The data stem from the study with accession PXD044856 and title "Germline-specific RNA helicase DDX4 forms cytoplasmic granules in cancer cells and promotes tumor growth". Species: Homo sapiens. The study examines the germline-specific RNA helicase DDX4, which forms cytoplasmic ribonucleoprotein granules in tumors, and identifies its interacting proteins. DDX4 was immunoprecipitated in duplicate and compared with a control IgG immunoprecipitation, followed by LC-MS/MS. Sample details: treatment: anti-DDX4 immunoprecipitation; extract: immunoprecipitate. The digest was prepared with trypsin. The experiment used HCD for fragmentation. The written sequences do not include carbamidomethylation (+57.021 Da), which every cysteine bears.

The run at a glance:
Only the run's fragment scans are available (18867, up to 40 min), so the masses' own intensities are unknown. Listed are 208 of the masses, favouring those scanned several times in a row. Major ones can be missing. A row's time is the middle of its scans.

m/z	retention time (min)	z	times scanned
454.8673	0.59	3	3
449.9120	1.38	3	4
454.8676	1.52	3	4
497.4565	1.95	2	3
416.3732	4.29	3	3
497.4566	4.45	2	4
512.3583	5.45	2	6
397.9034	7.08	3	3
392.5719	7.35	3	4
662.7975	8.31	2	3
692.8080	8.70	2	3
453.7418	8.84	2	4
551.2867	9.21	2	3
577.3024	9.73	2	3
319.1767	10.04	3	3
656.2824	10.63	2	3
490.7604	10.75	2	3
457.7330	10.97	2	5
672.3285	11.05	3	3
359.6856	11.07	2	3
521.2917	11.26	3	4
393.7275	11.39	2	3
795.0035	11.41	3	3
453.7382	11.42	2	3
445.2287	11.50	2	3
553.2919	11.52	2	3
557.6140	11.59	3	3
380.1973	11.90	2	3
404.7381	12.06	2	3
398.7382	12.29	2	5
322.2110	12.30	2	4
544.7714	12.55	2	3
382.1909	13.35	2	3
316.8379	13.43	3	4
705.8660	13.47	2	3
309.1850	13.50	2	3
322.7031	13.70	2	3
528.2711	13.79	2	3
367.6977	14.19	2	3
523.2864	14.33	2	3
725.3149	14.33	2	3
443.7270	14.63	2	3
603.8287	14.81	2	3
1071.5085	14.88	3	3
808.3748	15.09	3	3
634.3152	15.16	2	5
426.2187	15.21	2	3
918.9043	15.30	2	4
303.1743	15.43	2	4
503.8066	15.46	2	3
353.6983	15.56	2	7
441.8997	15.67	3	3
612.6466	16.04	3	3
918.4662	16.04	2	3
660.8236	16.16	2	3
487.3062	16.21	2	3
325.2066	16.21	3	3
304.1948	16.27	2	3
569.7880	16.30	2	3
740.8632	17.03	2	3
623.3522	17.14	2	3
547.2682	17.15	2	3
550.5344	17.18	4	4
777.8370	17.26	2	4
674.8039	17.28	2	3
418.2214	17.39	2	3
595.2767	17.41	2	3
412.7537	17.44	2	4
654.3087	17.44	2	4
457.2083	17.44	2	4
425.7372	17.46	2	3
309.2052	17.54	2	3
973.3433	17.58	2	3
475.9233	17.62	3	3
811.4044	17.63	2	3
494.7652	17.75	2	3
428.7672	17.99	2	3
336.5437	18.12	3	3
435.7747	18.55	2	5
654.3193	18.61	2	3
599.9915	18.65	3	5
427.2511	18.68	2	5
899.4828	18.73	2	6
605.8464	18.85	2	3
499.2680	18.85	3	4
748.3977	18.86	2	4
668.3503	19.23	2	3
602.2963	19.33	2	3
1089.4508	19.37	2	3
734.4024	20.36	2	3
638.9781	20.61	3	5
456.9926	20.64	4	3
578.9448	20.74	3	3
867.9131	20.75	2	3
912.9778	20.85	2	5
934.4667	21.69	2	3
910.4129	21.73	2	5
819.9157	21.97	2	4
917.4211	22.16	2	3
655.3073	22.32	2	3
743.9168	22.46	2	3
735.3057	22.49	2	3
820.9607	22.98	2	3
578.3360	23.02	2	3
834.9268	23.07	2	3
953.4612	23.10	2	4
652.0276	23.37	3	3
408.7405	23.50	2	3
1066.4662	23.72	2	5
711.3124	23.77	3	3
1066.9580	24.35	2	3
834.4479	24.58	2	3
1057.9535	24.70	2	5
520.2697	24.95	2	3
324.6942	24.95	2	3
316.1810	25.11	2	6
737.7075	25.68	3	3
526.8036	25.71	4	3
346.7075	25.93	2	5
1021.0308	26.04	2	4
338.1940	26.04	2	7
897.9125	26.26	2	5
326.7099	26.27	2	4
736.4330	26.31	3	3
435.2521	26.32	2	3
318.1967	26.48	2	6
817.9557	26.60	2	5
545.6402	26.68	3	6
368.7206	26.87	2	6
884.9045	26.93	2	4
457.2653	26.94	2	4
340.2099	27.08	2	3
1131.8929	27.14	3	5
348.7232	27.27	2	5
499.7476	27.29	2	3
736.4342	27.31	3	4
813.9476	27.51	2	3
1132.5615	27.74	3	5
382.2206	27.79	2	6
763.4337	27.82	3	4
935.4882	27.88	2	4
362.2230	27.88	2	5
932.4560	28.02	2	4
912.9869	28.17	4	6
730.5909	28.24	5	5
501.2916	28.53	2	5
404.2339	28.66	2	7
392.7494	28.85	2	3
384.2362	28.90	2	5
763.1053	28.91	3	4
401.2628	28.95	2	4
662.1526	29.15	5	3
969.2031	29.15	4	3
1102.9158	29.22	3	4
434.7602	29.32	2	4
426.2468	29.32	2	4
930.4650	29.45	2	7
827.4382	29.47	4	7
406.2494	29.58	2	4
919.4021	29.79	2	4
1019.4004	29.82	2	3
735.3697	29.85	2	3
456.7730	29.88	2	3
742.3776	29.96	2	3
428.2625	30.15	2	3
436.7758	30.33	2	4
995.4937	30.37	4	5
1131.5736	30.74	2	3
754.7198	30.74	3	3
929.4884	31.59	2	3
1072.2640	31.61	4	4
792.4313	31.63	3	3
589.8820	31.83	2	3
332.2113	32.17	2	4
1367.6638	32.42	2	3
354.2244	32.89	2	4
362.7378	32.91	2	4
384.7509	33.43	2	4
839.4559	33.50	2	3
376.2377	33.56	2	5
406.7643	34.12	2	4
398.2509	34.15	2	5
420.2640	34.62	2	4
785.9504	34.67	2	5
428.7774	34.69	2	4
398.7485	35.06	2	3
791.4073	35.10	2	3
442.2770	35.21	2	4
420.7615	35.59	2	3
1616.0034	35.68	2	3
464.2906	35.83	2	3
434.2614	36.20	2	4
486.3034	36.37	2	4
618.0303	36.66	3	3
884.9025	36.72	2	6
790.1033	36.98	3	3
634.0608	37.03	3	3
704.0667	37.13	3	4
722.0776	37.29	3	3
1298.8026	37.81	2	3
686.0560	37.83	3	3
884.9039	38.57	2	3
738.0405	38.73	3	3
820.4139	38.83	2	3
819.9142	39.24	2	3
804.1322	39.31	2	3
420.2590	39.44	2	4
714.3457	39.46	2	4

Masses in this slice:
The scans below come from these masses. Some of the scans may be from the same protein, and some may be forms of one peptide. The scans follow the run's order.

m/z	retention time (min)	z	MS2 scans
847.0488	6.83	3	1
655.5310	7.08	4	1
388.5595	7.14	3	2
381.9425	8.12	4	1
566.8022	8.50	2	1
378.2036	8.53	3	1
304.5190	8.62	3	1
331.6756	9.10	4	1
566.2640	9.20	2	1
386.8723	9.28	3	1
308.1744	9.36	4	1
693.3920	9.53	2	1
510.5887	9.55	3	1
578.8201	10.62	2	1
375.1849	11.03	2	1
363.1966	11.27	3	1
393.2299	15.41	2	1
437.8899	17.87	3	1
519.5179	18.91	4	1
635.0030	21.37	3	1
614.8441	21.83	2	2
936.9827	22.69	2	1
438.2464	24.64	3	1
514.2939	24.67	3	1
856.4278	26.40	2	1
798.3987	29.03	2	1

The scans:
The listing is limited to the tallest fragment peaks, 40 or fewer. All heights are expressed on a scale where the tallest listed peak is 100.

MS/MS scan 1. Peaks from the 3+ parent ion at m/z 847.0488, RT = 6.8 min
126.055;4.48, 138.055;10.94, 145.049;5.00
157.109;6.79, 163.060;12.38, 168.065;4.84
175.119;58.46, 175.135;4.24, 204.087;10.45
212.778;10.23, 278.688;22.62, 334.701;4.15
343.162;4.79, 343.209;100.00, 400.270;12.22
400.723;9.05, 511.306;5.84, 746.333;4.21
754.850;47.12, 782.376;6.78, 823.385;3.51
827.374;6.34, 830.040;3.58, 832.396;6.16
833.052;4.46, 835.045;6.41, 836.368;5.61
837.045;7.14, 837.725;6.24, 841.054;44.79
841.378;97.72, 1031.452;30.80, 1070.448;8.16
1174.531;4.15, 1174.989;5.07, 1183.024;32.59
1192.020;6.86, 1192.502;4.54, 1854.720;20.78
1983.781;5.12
Ions assigned: 157.109 -> y1-H2O+ | 175.119 -> y1+ | 278.688 -> y4++ | 343.209 -> y5++ | 400.270 -> y3+ | 400.723 -> y6++ | 746.333 -> y14-NH3++ | 754.850 -> y14++ | 841.054 -> precursor-H2O+++ | 841.378 -> precursor-NH3+++ | 1031.452 -> b9+ | 1070.448 -> b20++ | 1183.024 -> b22++ | 1192.020 -> y22++ | 1854.720 -> b18+ | 1983.781 -> b19+
Putative peptide: RQNQQSSSDSGSSSSSEDERPKR (90%)
Source protein: Serine/arginine repetitive matrix protein 1 (SRRM1, Q8IYB3)

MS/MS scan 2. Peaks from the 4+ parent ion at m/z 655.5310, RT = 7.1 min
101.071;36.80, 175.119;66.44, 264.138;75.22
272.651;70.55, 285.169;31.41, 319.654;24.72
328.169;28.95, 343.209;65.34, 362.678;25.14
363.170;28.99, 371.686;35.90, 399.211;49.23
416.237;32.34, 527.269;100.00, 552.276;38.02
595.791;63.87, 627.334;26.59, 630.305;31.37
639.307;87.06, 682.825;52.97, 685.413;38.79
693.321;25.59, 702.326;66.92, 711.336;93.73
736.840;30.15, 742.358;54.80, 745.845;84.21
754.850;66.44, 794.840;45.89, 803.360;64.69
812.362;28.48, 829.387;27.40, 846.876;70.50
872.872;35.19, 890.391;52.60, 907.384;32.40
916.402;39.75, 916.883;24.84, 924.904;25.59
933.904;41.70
Compared with scan 1, the neutral mass is about 79.97 Da heavier. The peaks in common include scan 1's y1+ and y5++. Moved by the same mass, divided by the ion's charge: scan 1's y14++ to 794.840.
Ions assigned: 101.071 -> imm(Q) | 175.119 -> y1+ | 264.138 -> b4++ | 285.169 -> b2+ | 319.654 -> b5-NH3++ | 328.169 -> b5++ | 343.209 -> y5++ | 362.678 -> b6-H2O++ | 363.170 -> b6-NH3++ | 371.686 -> b6++ | 399.211 -> b3+ | 527.269 -> b4+ | 552.276 -> y9++ | 595.791 -> y10++ | 630.305 -> y11-H2O++ | 639.307 -> y11++ | 682.825 -> y12++ | 685.413 -> y5+ | 702.326 -> y13-H2O++ | 711.336 -> y13++ | 742.358 -> b6+ | 745.845 -> y14-H3PO4++ | 794.840 -> y14++ | 803.360 -> y15-H3PO4++ | 812.362 -> b7-NH3+ | 829.387 -> b7+ | 846.876 -> y16-H3PO4++ | 890.391 -> y17-H3PO4++ | 933.904 -> y18-H3PO4++
Putative peptide: RQNQQSSSDS[Phospho]GSSSSSEDERPKR (60%); RQNQQSSSDSGS[Phospho]SSSSEDERPKR (15%); RQNQQSSSDSGSS[Phospho]SSSEDERPKR (10%); RQNQQSSS[Phospho]DSGSSSSSEDERPKR (10%)
The site of the modification is ambiguous.
Source protein: Serine/arginine repetitive matrix protein 1 (SRRM1, Q8IYB3)

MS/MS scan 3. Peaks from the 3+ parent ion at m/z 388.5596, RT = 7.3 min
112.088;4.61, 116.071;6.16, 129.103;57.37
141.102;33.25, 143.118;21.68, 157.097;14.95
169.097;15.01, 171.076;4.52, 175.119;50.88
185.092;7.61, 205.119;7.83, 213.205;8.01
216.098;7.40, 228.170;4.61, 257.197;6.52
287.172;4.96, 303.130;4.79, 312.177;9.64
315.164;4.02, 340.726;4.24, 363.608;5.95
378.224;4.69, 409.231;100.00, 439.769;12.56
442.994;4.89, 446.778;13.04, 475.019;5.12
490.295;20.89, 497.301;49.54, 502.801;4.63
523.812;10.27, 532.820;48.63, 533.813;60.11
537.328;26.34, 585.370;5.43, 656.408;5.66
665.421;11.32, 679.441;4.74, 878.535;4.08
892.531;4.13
Ions assigned: 112.088 -> imm(R-NH3) | 129.103 -> b2++ | 175.119 -> y1+ | 205.119 -> y3++ | 257.197 -> b2+ | 312.177 -> y2+ | 315.164 -> internal GEK | 378.224 -> b7++ | 409.231 -> y3+ | 537.328 -> y4+
Putative peptide: KKSPGEKPHR (99%)
Source protein: Zinc finger protein 449 (ZNF449, Q6P9G9)

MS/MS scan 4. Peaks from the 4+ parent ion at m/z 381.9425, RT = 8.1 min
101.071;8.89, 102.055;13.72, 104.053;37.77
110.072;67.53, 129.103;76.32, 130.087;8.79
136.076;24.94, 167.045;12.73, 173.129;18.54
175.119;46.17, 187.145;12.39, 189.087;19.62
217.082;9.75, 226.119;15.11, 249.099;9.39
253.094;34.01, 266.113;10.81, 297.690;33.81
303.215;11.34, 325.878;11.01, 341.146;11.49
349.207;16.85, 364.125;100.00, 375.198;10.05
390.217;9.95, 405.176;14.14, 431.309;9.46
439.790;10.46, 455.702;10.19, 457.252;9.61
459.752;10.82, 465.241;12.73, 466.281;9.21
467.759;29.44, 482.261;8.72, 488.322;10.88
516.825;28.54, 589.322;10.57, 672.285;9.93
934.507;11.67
Ions assigned: 101.071 -> imm(Q) | 102.055 -> imm(E) | 104.053 -> imm(M) | 136.076 -> imm(Y) | 175.119 -> y1+ | 297.690 -> y4++ | 303.215 -> y2+ | 341.146 -> internal PQD | 431.309 -> y3+ | 465.241 -> y11+++ | 467.759 -> y7++ | 589.322 -> y9++ | 934.507 -> y7+
Putative peptide: MSEDKPQDYKKR (99%)
Source protein: Catenin beta-1 (CTNNB1, P35222)

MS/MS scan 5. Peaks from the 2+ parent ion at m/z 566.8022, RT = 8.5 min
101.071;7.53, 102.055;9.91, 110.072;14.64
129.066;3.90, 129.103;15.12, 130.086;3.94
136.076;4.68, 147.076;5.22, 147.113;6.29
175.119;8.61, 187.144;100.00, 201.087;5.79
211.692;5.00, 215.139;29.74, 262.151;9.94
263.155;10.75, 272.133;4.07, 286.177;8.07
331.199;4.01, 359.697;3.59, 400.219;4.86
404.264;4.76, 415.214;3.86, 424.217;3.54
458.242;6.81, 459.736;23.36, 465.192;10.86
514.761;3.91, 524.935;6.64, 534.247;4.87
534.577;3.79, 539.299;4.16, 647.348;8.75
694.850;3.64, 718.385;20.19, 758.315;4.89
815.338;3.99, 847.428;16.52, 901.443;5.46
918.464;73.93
Ions assigned: 102.055 -> imm(E) | 129.103 -> y1-H2O+ | 130.086 -> y1-NH3+ | 147.113 -> y1+ | 187.144 -> a2+ | 201.087 -> internal AE | 215.139 -> b2+ | 286.177 -> b3+ | 359.697 -> y6++ | 415.214 -> b4+ | 424.217 -> y7++ | 458.242 -> y4-H2O+ | 459.736 -> y8++ | 718.385 -> y6+ | 847.428 -> y7+ | 901.443 -> y8-NH3+ | 918.464 -> y8+
Putative peptide: TIAELEPMTK (90%)
Source protein: V-set and immunoglobulin domain-containing protein 1 (VSIG1, Q86XK7)

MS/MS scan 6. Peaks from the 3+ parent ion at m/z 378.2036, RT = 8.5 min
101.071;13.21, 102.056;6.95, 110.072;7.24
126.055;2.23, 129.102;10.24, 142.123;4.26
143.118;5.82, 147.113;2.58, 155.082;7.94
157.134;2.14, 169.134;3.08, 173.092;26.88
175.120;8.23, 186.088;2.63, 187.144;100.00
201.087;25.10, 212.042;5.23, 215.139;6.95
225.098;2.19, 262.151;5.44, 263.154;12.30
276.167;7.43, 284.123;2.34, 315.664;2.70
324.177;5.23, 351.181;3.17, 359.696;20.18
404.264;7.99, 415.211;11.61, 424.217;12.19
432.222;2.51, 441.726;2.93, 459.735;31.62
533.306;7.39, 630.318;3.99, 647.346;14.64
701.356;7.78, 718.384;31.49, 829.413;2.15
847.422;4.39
The same neutral mass as scan 5, at another charge and at about the same time. Shared peaks include that scan's b2+, y1+, y6+, y6++, y7+, y7++ and y8++.
Ions assigned: 102.056 -> imm(E) | 129.102 -> y1-H2O+ | 147.113 -> y1+ | 173.092 -> internal AE-CO | 187.144 -> a2+ | 201.087 -> internal AE | 215.139 -> b2+ | 351.181 -> y6-NH3++ | 359.696 -> y6++ | 424.217 -> y7++ | 459.735 -> y8++ | 701.356 -> y6-NH3+ | 718.384 -> y6+ | 829.413 -> y7-H2O+ | 847.422 -> y7+
Putative peptide: TIAELEPMTK (85%)
Source protein: V-set and immunoglobulin domain-containing protein 1 (VSIG1, Q86XK7)

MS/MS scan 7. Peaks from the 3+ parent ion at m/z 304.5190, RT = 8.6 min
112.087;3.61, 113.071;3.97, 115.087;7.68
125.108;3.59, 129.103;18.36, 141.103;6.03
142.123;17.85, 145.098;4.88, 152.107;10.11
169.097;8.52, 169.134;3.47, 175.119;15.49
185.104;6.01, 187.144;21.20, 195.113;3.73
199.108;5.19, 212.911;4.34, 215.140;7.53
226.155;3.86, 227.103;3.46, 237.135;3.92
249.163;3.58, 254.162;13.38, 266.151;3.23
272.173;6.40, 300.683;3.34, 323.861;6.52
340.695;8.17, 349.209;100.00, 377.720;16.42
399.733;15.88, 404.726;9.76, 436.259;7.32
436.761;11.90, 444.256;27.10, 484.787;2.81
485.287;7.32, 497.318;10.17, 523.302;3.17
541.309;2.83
Ions assigned: 112.087 -> imm(R-NH3) | 141.103 -> internal PA-CO | 169.097 -> internal PA | 175.119 -> y1+ | 187.144 -> a2+ | 199.108 -> internal TP | 215.140 -> b2+ | 254.162 -> internal PR | 300.683 -> y5++ | 340.695 -> y6-NH3++ | 349.209 -> y6++ | 399.733 -> y7++ | 444.256 -> y4+ | 523.302 -> internal PRPAT
Putative peptide: LTPRPATR (99%)
Source protein: Nuclear pore complex protein Nup98-Nup96 (NUP98, P52948)

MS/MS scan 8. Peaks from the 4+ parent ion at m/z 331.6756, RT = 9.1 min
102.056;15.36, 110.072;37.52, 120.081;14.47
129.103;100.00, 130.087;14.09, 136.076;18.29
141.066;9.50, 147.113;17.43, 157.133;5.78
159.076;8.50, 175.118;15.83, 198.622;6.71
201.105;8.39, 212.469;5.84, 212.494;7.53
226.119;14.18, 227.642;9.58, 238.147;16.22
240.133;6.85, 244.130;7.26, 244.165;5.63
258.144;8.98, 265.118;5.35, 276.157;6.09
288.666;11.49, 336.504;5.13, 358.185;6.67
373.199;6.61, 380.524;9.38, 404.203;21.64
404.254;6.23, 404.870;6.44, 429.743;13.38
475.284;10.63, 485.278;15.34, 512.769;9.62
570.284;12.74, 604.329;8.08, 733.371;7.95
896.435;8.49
Ions assigned: 102.056 -> imm(E) | 129.103 -> y1-H2O+ | 130.087 -> y1-NH3+ | 136.076 -> imm(Y) | 147.113 -> y1+ | 157.133 -> a2+ | 238.147 -> y4++ | 258.144 -> y2-H2O+ | 276.157 -> y2+ | 358.185 -> y6-H2O++ | 380.524 -> y9+++ | 404.203 -> y10+++ | 404.254 -> y3+ | 475.284 -> y4+ | 512.769 -> y8++ | 570.284 -> y9++ | 604.329 -> y5+ | 733.371 -> y6+ | 896.435 -> y7+
Putative peptide: LADKYEEAKEK (99%)
Source protein: Nuclear pore complex protein Nup88 (NUP88, Q99567)

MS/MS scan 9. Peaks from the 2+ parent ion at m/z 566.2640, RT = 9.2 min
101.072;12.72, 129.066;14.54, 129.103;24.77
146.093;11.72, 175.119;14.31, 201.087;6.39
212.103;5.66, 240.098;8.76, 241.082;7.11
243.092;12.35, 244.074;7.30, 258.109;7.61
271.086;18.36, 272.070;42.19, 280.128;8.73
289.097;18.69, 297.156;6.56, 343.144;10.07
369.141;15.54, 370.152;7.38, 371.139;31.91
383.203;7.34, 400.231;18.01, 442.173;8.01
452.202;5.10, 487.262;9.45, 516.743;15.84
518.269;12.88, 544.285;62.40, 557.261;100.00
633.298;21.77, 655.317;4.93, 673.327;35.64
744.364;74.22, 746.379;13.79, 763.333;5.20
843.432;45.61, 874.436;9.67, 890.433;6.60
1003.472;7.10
Ions assigned: 101.072 -> a1+ | 175.119 -> y1+ | 201.087 -> internal AE | 240.098 -> internal AEG-H2O | 258.109 -> internal AEG | 271.086 -> b2-H2O+ | 272.070 -> b2-NH3+ | 289.097 -> b2+ | 370.152 -> b3-H2O+ | 371.139 -> b3-NH3+ | 383.203 -> y3-NH3+ | 400.231 -> y3+ | 442.173 -> b4-NH3+ | 487.262 -> y4+ | 544.285 -> y5+ | 557.261 -> precursor-H2O++ | 655.317 -> y6-H2O+ | 673.327 -> y6+ | 744.364 -> y7+ | 843.432 -> y8+ | 1003.472 -> y9+
Putative peptide: QCVAEGSPQR (99%)
Source protein: Nidogen-1 (NID1, P14543)

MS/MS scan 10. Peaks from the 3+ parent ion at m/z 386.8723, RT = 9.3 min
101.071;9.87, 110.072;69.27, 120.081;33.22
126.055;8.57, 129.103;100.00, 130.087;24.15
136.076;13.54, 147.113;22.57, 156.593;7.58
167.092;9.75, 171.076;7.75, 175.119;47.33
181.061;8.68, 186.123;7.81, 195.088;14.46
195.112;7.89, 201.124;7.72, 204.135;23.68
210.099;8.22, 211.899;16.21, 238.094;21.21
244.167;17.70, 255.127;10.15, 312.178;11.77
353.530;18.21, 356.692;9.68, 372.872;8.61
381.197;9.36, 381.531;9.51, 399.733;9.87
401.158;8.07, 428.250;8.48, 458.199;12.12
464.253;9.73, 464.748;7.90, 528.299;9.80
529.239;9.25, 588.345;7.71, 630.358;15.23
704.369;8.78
Ions assigned: 101.071 -> imm(Q) | 110.072 -> imm(H) | 129.103 -> y1-H2O+ | 130.087 -> y1-NH3+ | 136.076 -> imm(Y) | 147.113 -> y1+ | 186.123 -> y2-H2O+ | 204.135 -> y2+ | 210.099 -> a2+ | 238.094 -> b2+ | 353.530 -> y9+++ | 381.197 -> precursor-NH3+++ | 381.531 -> precursor-NH3+++ 13C | 401.158 -> b3+ | 428.250 -> y4-NH3+ | 630.358 -> y6+
Putative peptide: [Carbamyl]-GHYKGQQIGK (85%)
Source protein: Ribosomal protein uL24-like (RPL26L1, Q9UNX3) (or a close relative)

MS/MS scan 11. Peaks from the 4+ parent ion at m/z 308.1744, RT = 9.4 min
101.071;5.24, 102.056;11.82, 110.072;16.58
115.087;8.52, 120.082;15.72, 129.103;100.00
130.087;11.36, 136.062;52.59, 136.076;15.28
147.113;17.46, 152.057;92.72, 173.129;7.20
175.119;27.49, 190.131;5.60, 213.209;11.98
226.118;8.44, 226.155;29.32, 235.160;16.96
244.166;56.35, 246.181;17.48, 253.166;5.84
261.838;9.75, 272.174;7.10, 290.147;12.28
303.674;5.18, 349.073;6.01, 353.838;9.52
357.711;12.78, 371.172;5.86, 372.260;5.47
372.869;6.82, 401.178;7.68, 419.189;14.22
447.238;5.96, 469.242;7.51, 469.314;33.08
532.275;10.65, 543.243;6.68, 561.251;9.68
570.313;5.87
Ions assigned: 102.056 -> imm(E) | 110.072 -> imm(H) | 136.076 -> imm(Y) | 175.119 -> y1+ | 253.166 -> b2-NH3+ | 290.147 -> y2+ | 303.674 -> precursor-H2O++++ | 372.869 -> y8+++ | 401.178 -> y3-H2O+ | 419.189 -> y3+ | 532.275 -> y4+ | 570.313 -> b4+
Putative peptide: IRHYKIEDR (99%)
Source protein: RNA transcription, translation and transport factor protein (RTRAF, Q9Y224)

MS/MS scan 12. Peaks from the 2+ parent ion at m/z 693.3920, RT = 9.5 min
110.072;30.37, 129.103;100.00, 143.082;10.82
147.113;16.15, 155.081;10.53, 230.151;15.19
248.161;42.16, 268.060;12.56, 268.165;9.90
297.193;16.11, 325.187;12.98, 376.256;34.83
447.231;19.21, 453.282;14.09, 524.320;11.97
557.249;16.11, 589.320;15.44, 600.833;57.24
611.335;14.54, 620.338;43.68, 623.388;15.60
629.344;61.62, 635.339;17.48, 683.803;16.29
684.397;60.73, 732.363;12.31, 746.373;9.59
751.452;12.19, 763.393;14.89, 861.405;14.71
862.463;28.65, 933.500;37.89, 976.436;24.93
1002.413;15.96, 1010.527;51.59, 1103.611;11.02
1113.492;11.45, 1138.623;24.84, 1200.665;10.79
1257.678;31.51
Ions assigned: 129.103 -> y1-H2O+ | 147.113 -> y1+ | 155.081 -> internal GP | 230.151 -> y2-H2O+ | 248.161 -> y2+ | 268.165 -> internal PGL | 325.187 -> internal GPGL | 376.256 -> y3+ | 453.282 -> b5+ | 524.320 -> b6+ | 600.833 -> y12++ | 611.335 -> b13-H2O++ | 620.338 -> b13++ | 623.388 -> b7+ | 629.344 -> y13++ | 635.339 -> y6+ | 746.373 -> y7-NH3+ | 751.452 -> b8+ | 763.393 -> y7+ | 862.463 -> y8+ | 933.500 -> y9+ | 1010.527 -> b11+ | 1103.611 -> y11+ | 1138.623 -> b12+ | 1200.665 -> y12+ | 1257.678 -> y13+
Putative peptide: KGPGLAVQSGDKTK (99%)
Source protein: RNA-binding protein 14 (RBM14, Q96PK6)

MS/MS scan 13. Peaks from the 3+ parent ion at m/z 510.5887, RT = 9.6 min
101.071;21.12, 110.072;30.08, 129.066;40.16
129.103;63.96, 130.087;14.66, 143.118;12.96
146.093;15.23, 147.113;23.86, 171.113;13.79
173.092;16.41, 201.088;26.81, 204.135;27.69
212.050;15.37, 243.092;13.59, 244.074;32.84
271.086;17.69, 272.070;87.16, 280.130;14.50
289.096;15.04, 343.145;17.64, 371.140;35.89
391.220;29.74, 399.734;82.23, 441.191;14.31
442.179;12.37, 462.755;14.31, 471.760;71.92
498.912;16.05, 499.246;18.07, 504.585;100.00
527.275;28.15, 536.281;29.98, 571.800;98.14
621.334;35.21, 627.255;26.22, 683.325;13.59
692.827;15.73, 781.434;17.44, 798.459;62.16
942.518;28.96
Compared with scan 9, this peptide measures about 398.23 Da heavier. Recurring here: scan 9's b2+. Moved by the same mass: scan 9's y3+ to 798.459 (y7+ here), y5+ to 942.518 (y9+ here).
Ions assigned: 101.071 -> a1+ | 129.103 -> y1-H2O+ | 130.087 -> y1-NH3+ | 143.118 -> internal VA-CO | 147.113 -> y1+ | 171.113 -> internal VA | 173.092 -> internal AE-CO | 201.088 -> internal AE | 204.135 -> y2+ | 271.086 -> b2-H2O+ | 272.070 -> b2-NH3+ | 289.096 -> b2+ | 371.140 -> b3-NH3+ | 391.220 -> y7-NH3++ | 399.734 -> y7++ | 441.191 -> b4-H2O+ | 442.179 -> b4-NH3+ | 462.755 -> y9-H2O++ | 471.760 -> y9++ | 504.585 -> precursor-H2O+++ | 527.275 -> y10-H2O++ | 536.281 -> y10++ | 571.800 -> y11++ | 621.334 -> y12++ | 627.255 -> b6-H2O+ | 683.325 -> b13-H2O++ | 781.434 -> y7-NH3+ | 798.459 -> y7+ | 942.518 -> y9+
Putative peptide: QCVAEGSPQRVNGK (99%)
Source protein: Nidogen-1 (NID1, P14543)

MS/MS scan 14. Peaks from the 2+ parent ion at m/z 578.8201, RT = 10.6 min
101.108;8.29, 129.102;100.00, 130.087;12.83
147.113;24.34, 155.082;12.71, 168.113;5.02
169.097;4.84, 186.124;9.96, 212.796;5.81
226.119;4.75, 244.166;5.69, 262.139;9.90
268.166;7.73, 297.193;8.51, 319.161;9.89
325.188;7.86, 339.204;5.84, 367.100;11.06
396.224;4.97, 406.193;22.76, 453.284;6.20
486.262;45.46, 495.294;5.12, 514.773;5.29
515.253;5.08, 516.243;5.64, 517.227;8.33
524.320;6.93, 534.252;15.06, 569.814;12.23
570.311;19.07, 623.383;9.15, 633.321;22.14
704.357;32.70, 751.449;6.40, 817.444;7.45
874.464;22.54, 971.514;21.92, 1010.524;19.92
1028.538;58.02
Against scan 12, this peptide measures about 229.14 Da lighter. Shared peaks include that scan's b5+, b6+, b7+, b8+, b11+ and y1+. Shifted by that mass: that scan's y6+ to 406.193 (y4+ here), y7+ to 534.252 (y5+ here), y8+ to 633.321 (y6+ here), y9+ to 704.357 (y7+ here), y11+ to 874.464 (y9+ here).
Ions assigned: 101.108 -> a1+ | 129.102 -> y1-H2O+ | 130.087 -> y1-NH3+ | 147.113 -> y1+ | 155.082 -> internal GP | 168.113 -> b2-H2O+ | 169.097 -> b2-NH3+ | 186.124 -> b2+ | 262.139 -> y2+ | 268.166 -> internal PGL | 319.161 -> y3+ | 325.188 -> internal GPGL | 339.204 -> internal PGLA | 406.193 -> y4+ | 453.284 -> b5+ | 486.262 -> y10++ | 514.773 -> y11++ | 516.243 -> y5-H2O+ | 517.227 -> y5-NH3+ | 524.320 -> b6+ | 534.252 -> y5+ | 569.814 -> precursor-H2O++ | 570.311 -> precursor-NH3++ | 623.383 -> b7+ | 633.321 -> y6+ | 704.357 -> y7+ | 751.449 -> b8+ | 817.444 -> y8+ | 874.464 -> y9+ | 971.514 -> y10+ | 1010.524 -> b11+ | 1028.538 -> y11+
Putative peptide: KGPGLAVQSGDK (99%)
Source protein: RNA-binding protein 14 (RBM14, Q96PK6)

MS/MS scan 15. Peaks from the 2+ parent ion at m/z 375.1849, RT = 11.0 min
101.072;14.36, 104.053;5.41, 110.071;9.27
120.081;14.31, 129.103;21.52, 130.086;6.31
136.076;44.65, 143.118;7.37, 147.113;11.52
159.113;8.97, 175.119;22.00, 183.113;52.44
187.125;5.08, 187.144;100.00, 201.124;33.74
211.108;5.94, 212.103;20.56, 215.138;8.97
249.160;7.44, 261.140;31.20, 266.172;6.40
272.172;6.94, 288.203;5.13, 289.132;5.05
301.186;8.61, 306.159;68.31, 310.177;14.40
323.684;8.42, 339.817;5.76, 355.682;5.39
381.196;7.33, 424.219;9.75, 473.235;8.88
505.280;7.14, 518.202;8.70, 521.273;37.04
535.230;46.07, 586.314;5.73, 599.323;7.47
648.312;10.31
Ions assigned: none
Putative peptide: none found

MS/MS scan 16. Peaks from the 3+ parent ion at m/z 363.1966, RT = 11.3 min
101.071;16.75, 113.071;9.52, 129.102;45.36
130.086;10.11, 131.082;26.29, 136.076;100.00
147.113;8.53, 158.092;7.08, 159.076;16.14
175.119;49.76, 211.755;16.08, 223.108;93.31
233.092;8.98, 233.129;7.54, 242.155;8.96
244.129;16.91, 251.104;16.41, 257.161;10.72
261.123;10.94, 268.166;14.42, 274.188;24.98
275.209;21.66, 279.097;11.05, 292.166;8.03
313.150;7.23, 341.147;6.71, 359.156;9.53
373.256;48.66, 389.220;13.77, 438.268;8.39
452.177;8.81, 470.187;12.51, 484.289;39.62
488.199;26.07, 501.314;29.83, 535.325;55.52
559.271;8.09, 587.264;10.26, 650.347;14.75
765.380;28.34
Ions assigned: 101.071 -> imm(Q) | 158.092 -> y1-NH3+ | 175.119 -> y1+ | 244.129 -> b2+ | 257.161 -> y2-NH3+ | 274.188 -> y2+ | 341.147 -> b3-H2O+ | 359.156 -> b3+ | 373.256 -> y3+ | 470.187 -> b4-H2O+ | 484.289 -> y4-NH3+ | 488.199 -> b4+ | 501.314 -> y4+ | 559.271 -> a5+ | 587.264 -> b5+
Putative peptide: KDDEVQVVR (99%)
Source protein: Ribosomal protein uL24-like (RPL26L1, Q9UNX3) (or a close relative)
Probable second peptide in the scan: ASYDDPYKK/3 at m/z 362.84, with 147.113 -> y1+ | 159.076 -> b2+ | 275.209 -> y2+ | 438.268 -> y3+ | 535.325 -> y4+ | 650.347 -> y5+ | 765.380 -> y6+

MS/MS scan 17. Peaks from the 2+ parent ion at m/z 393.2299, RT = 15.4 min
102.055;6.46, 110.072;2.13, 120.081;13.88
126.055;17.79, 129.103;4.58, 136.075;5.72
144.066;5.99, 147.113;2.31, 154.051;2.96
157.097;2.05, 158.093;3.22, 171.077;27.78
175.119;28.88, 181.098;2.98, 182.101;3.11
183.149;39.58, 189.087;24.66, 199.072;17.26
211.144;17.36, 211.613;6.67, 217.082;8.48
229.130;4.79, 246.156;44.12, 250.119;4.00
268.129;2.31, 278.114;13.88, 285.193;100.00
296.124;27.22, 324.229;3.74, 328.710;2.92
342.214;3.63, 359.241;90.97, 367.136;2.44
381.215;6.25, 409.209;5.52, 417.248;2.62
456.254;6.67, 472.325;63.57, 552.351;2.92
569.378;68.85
Ions assigned: 102.055 -> a1+ | 158.093 -> y1-NH3+ | 175.119 -> y1+ | 183.149 -> internal PL-CO | 189.087 -> a2+ | 199.072 -> b2-H2O+ | 211.144 -> internal PL | 217.082 -> b2+ | 229.130 -> y2-NH3+ | 246.156 -> y2+ | 285.193 -> y5++ | 296.124 -> b3-H2O+ | 324.229 -> internal PLL | 328.710 -> y6++ | 342.214 -> y3-NH3+ | 359.241 -> y3+ | 409.209 -> b4-H2O+ | 472.325 -> y4+ | 552.351 -> y5-NH3+ | 569.378 -> y5+
Putative peptide: ESPLLAR (99%)
Source protein: BTB/POZ domain-containing protein KCTD3 (KCTD3, Q9Y597) (or a close relative)

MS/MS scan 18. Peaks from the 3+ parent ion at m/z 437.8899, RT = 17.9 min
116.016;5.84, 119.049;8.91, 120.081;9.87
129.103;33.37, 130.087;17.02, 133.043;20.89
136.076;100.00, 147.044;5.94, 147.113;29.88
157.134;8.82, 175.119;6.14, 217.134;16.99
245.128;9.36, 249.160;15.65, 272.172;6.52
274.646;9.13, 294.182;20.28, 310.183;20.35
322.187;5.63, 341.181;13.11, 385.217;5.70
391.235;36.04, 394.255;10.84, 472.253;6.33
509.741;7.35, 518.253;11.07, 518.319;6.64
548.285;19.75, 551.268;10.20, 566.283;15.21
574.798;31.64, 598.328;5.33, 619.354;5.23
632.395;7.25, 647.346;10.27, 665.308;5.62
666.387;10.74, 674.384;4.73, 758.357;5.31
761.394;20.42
Ions assigned: 120.081 -> imm(F) | 129.103 -> y1-H2O+ | 130.087 -> y1-NH3+ | 133.043 -> imm(C(cam)) | 136.076 -> imm(Y) | 147.113 -> y1+ | 217.134 -> b3++ | 245.128 -> internal PF | 249.160 -> a2+ | 274.646 -> b4++ | 294.182 -> y2+ | 385.217 -> internal LRD | 391.235 -> y3+ | 509.741 -> b8++ | 518.253 -> y8++ | 548.285 -> b4+ | 551.268 -> y4+ | 566.283 -> y9-NH3++ | 574.798 -> y9++ | 619.354 -> a5+ | 647.346 -> b5+ | 665.308 -> y5+ | 761.394 -> b6+
Putative peptide: YLRDVNCPFK (99%)
Source protein: RNA transcription, translation and transport factor protein (RTRAF, Q9Y224)

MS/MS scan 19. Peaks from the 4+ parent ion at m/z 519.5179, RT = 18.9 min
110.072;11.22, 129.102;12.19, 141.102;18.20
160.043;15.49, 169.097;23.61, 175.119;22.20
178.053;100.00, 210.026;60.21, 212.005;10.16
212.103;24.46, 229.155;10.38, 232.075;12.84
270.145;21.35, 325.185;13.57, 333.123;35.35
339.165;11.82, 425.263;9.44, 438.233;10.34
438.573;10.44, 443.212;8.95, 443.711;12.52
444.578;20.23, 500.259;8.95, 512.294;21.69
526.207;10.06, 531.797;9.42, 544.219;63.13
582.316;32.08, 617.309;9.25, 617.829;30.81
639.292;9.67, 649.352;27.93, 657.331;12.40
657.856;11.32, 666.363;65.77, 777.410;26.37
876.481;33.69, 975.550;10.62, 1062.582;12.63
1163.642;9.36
Ions assigned: 110.072 -> imm(H) | 141.102 -> internal PA-CO | 169.097 -> internal PA | 175.119 -> y1+ | 212.103 -> internal PN | 232.075 -> b2+ | 270.145 -> internal ATP | 325.185 -> internal PNI | 333.123 -> b3+ | 425.263 -> y3+ | 444.578 -> y12+++ | 512.294 -> y4+ | 526.207 -> b5-H2O+ | 531.797 -> y9++ | 544.219 -> b5+ | 582.316 -> y10++ | 639.292 -> b6-H2O+ | 649.352 -> y5+ | 657.856 -> y12-NH3++ | 666.363 -> y12++ | 777.410 -> y6+ | 876.481 -> y7+ | 975.550 -> y8+ | 1062.582 -> y9+
Putative peptide: CATPNISPATSVVQHSHLR (99%)
Source protein: BTB/POZ domain-containing protein KCTD3 (KCTD3, Q9Y597)

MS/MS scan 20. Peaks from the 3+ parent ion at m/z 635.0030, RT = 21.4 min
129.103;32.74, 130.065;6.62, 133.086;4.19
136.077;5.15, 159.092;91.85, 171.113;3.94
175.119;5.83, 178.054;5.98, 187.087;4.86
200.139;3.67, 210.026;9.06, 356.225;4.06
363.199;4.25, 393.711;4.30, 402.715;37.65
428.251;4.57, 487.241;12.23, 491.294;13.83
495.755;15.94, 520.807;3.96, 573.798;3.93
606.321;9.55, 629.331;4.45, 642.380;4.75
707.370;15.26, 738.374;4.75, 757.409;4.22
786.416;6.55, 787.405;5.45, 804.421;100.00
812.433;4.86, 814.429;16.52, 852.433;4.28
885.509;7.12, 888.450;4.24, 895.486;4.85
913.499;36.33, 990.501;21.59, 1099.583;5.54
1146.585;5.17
Ions assigned: 159.092 -> imm(W) | 175.119 -> y1+ | 200.139 -> b2+ | 363.199 -> y3+ | 393.711 -> y7-H2O++ | 402.715 -> y7++ | 428.251 -> b4+ | 487.241 -> y8-NH3++ | 491.294 -> y4+ | 495.755 -> y8++ | 573.798 -> y10++ | 606.321 -> y5+ | 629.331 -> precursor-NH3+++ | 642.380 -> b6+ | 707.370 -> y6+ | 738.374 -> y13++ | 757.409 -> b7+ | 786.416 -> y7-H2O+ | 804.421 -> y7+ | 814.429 -> b8+ | 852.433 -> y15++ | 885.509 -> a9+ | 895.486 -> b9-H2O+ | 913.499 -> b9+ | 990.501 -> y8+ | 1099.583 -> b10+ | 1146.585 -> y10+
Putative peptide: KAEVTLDGVWPTDKTSR (99%)
Source protein: Nuclear pore complex protein Nup98-Nup96 (NUP98, P52948)

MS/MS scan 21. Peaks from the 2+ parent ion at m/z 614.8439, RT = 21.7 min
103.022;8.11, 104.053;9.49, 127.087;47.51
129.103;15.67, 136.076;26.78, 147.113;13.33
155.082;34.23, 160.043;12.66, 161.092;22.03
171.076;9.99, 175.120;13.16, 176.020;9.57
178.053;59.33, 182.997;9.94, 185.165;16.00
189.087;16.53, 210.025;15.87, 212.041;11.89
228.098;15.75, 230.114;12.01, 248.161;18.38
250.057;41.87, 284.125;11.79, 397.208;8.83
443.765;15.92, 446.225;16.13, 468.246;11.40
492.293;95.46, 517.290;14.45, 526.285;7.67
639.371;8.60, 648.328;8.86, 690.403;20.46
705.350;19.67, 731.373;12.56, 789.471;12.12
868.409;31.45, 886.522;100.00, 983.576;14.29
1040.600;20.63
Ions assigned: 175.120 -> y1+ | 230.114 -> b3+ | 705.350 -> b7+
Putative peptide: SAALSQFVIHR (90%)
Source protein: Probable phospholipid-transporting ATPase IIA (ATP9A, O75110)

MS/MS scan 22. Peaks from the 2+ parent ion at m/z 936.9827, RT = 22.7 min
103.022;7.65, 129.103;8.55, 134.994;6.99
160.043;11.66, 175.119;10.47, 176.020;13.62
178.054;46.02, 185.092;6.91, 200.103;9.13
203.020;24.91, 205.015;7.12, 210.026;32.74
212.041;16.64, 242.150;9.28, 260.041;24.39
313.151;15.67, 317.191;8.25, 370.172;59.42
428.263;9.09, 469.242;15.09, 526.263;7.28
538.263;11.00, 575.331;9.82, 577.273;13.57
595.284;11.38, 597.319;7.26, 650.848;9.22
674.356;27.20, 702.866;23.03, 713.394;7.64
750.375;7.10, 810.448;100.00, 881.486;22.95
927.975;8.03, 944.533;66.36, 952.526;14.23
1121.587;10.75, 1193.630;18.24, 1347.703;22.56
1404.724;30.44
Ions assigned: 175.119 -> y1+ | 185.092 -> b2+ | 200.103 -> internal AQ | 313.151 -> b3+ | 317.191 -> y3+ | 370.172 -> b4+ | 469.242 -> b5+ | 526.263 -> b6+ | 597.319 -> y13++ | 674.356 -> y15++ | 702.866 -> y16++ | 713.394 -> y7+ | 810.448 -> y8+ | 881.486 -> y9+ | 927.975 -> precursor-H2O++ | 952.526 -> y10+ | 1193.630 -> y13+ | 1347.703 -> y15+ | 1404.724 -> y16+
Putative peptide: [Acetyl]-AAQGVGPGPGSAAPPGLEAAR (99%)
Source protein: Mitotic-spindle organizing protein 2A (MZT2A, Q6P582) (or a close relative)

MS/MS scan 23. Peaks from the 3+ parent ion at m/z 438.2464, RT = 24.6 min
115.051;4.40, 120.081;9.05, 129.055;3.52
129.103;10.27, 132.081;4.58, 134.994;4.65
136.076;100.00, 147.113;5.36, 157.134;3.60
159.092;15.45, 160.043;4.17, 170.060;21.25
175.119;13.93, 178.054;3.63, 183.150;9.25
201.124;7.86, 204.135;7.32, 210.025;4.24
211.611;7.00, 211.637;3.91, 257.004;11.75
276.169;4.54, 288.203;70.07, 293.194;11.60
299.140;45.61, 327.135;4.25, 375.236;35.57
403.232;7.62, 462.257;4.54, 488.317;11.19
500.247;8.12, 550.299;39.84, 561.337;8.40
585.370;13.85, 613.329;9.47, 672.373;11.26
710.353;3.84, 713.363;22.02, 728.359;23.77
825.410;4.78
Ions assigned: 175.119 -> y1+ | 201.124 -> b2+ | 288.203 -> y2+ | 293.194 -> y5++ | 375.236 -> y3+ | 488.317 -> y4+ | 585.370 -> y5+ | 710.353 -> b7-H2O+ | 728.359 -> b7+ | 825.410 -> b8+
Putative peptide: LSTPNQSPLSIR (99%)
Source protein: Sodium channel protein type 9 subunit alpha (SCN9A, Q15858)

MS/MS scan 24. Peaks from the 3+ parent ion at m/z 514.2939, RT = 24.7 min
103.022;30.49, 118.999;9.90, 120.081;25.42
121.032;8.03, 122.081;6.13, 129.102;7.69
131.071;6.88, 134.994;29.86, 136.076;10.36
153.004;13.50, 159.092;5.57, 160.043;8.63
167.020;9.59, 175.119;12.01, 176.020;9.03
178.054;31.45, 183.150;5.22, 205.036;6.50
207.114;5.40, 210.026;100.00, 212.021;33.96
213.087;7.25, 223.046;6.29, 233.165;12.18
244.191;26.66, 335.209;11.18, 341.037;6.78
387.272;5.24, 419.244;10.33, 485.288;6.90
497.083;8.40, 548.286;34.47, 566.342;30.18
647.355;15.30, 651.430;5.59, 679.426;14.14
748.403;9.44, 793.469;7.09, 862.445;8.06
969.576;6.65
Ions assigned: 175.119 -> y1+ | 419.244 -> y3+ | 548.286 -> y4+ | 566.342 -> b5+ | 647.355 -> y5+ | 651.430 -> a6+ | 679.426 -> b6+ | 748.403 -> y6+ | 793.469 -> b7+ | 862.445 -> y7+
Putative peptide: QRPLALNTVEMLR (99%)
Source protein: DNA topoisomerase 3-beta-1 (TOP3B, O95985)

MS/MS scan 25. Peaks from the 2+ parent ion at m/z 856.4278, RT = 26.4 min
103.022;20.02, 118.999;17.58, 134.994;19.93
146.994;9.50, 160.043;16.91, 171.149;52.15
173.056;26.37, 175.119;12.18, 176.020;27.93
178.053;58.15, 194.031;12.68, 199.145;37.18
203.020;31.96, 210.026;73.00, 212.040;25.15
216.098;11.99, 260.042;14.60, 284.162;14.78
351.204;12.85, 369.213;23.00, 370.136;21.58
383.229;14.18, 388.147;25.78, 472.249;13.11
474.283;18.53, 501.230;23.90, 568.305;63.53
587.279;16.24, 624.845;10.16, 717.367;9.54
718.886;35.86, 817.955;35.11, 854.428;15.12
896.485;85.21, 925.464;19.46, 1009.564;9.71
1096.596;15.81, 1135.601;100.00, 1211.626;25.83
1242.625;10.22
Ions assigned: none
Putative peptide: no peptide assigned

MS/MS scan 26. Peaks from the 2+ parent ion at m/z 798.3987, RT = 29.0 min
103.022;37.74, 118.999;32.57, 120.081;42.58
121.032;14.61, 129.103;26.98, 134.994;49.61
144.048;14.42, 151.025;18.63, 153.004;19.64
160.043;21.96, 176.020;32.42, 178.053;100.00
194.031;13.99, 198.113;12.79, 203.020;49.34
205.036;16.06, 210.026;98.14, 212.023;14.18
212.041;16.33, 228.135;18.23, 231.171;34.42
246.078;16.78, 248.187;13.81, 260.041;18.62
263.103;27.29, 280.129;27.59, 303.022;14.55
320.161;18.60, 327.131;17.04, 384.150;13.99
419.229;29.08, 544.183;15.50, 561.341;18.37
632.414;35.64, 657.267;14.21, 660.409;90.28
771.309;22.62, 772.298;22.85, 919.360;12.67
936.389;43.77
Ions assigned: 120.081 -> imm(F) | 263.103 -> y2-NH3+ | 280.129 -> y2+ | 320.161 -> internal TAF | 327.131 -> internal PND | 384.150 -> internal PNDG | 419.229 -> internal TAFV | 544.183 -> internal PNDGC | 561.341 -> b5+ | 632.414 -> a6+ | 657.267 -> internal PNDGCL | 660.409 -> b6+ | 919.360 -> y8-NH3+ | 936.389 -> y8+
Putative peptide: KITAFVPNDGCLNF (60%)
Source protein: Small ribosomal subunit protein uS12 (RPS23, P62266), if the peptide is right

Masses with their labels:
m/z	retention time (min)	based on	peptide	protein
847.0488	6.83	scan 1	RQNQQSSSDSGSSSSSEDERPKR	SRRM1
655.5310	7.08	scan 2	RQNQQSSSDS[Phospho]GSSSSSEDERPKR (site uncertain)	SRRM1
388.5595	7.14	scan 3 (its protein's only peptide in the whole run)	KKSPGEKPHR	ZNF449 (rests on one peptide)
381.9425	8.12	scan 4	MSEDKPQDYKKR	CTNNB1
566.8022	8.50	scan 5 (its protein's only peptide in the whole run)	TIAELEPMTK	VSIG1 (rests on one peptide)
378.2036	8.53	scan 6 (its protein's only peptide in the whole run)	TIAELEPMTK	VSIG1 (rests on one peptide)
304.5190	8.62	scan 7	LTPRPATR	NUP98
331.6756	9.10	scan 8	LADKYEEAKEK	NUP88
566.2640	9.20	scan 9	QCVAEGSPQR	NID1
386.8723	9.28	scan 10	[Carbamyl]-GHYKGQQIGK	RPL26L1 (or a close relative)
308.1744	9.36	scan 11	IRHYKIEDR	RTRAF
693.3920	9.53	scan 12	KGPGLAVQSGDKTK	RBM14
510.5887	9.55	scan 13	QCVAEGSPQRVNGK	NID1
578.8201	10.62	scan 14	KGPGLAVQSGDK	RBM14
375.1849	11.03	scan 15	unassigned	-
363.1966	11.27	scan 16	KDDEVQVVR	RPL26L1 (or a close relative)
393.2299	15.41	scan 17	ESPLLAR	KCTD3 (or a close relative)
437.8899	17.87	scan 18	YLRDVNCPFK	RTRAF
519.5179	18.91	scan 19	CATPNISPATSVVQHSHLR	KCTD3
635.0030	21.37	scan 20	KAEVTLDGVWPTDKTSR	NUP98
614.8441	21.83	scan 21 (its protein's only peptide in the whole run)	SAALSQFVIHR	ATP9A (rests on one peptide)
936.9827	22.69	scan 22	[Acetyl]-AAQGVGPGPGSAAPPGLEAAR	MZT2A (or a close relative)
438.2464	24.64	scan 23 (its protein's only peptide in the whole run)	LSTPNQSPLSIR	SCN9A (rests on one peptide)
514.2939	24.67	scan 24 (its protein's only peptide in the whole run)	QRPLALNTVEMLR	TOP3B (rests on one peptide)
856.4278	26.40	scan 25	unassigned	-
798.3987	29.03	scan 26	KITAFVPNDGCLNF (uncertain)	RPS23, if the peptide is right

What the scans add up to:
- Scans 7 and 20: 2 peptides of Nuclear pore complex protein Nup98-Nup96 (NUP98, P52948). These scans cover residues 552-559 and 818-834 of its 1817 residues.
- Scans 9 and 13: 2 peptides of Nidogen-1 (NID1, P14543). These scans cover residues 424-437 of its 1247 residues.
- Scans 10 and 16: 2 peptides of Ribosomal protein uL24-like (RPL26L1, Q9UNX3). These scans cover residues 51-69 of its 145 residues. Each could also come from a close relative.
- Scans 11 and 18: 2 peptides of RNA transcription, translation and transport factor protein (RTRAF, Q9Y224). These scans cover residues 37-45 and 63-72 of its 244 residues.
- Scans 12 and 14: 2 peptides of RNA-binding protein 14 (RBM14, Q96PK6). These scans cover residues 153-166 of its 669 residues.
- Scans 17 and 19: 2 peptides of BTB/POZ domain-containing protein KCTD3 (KCTD3, Q9Y597). These scans cover residues 606-624 and 652-658 of its 815 residues. 1 of the peptides could also come from a close relative.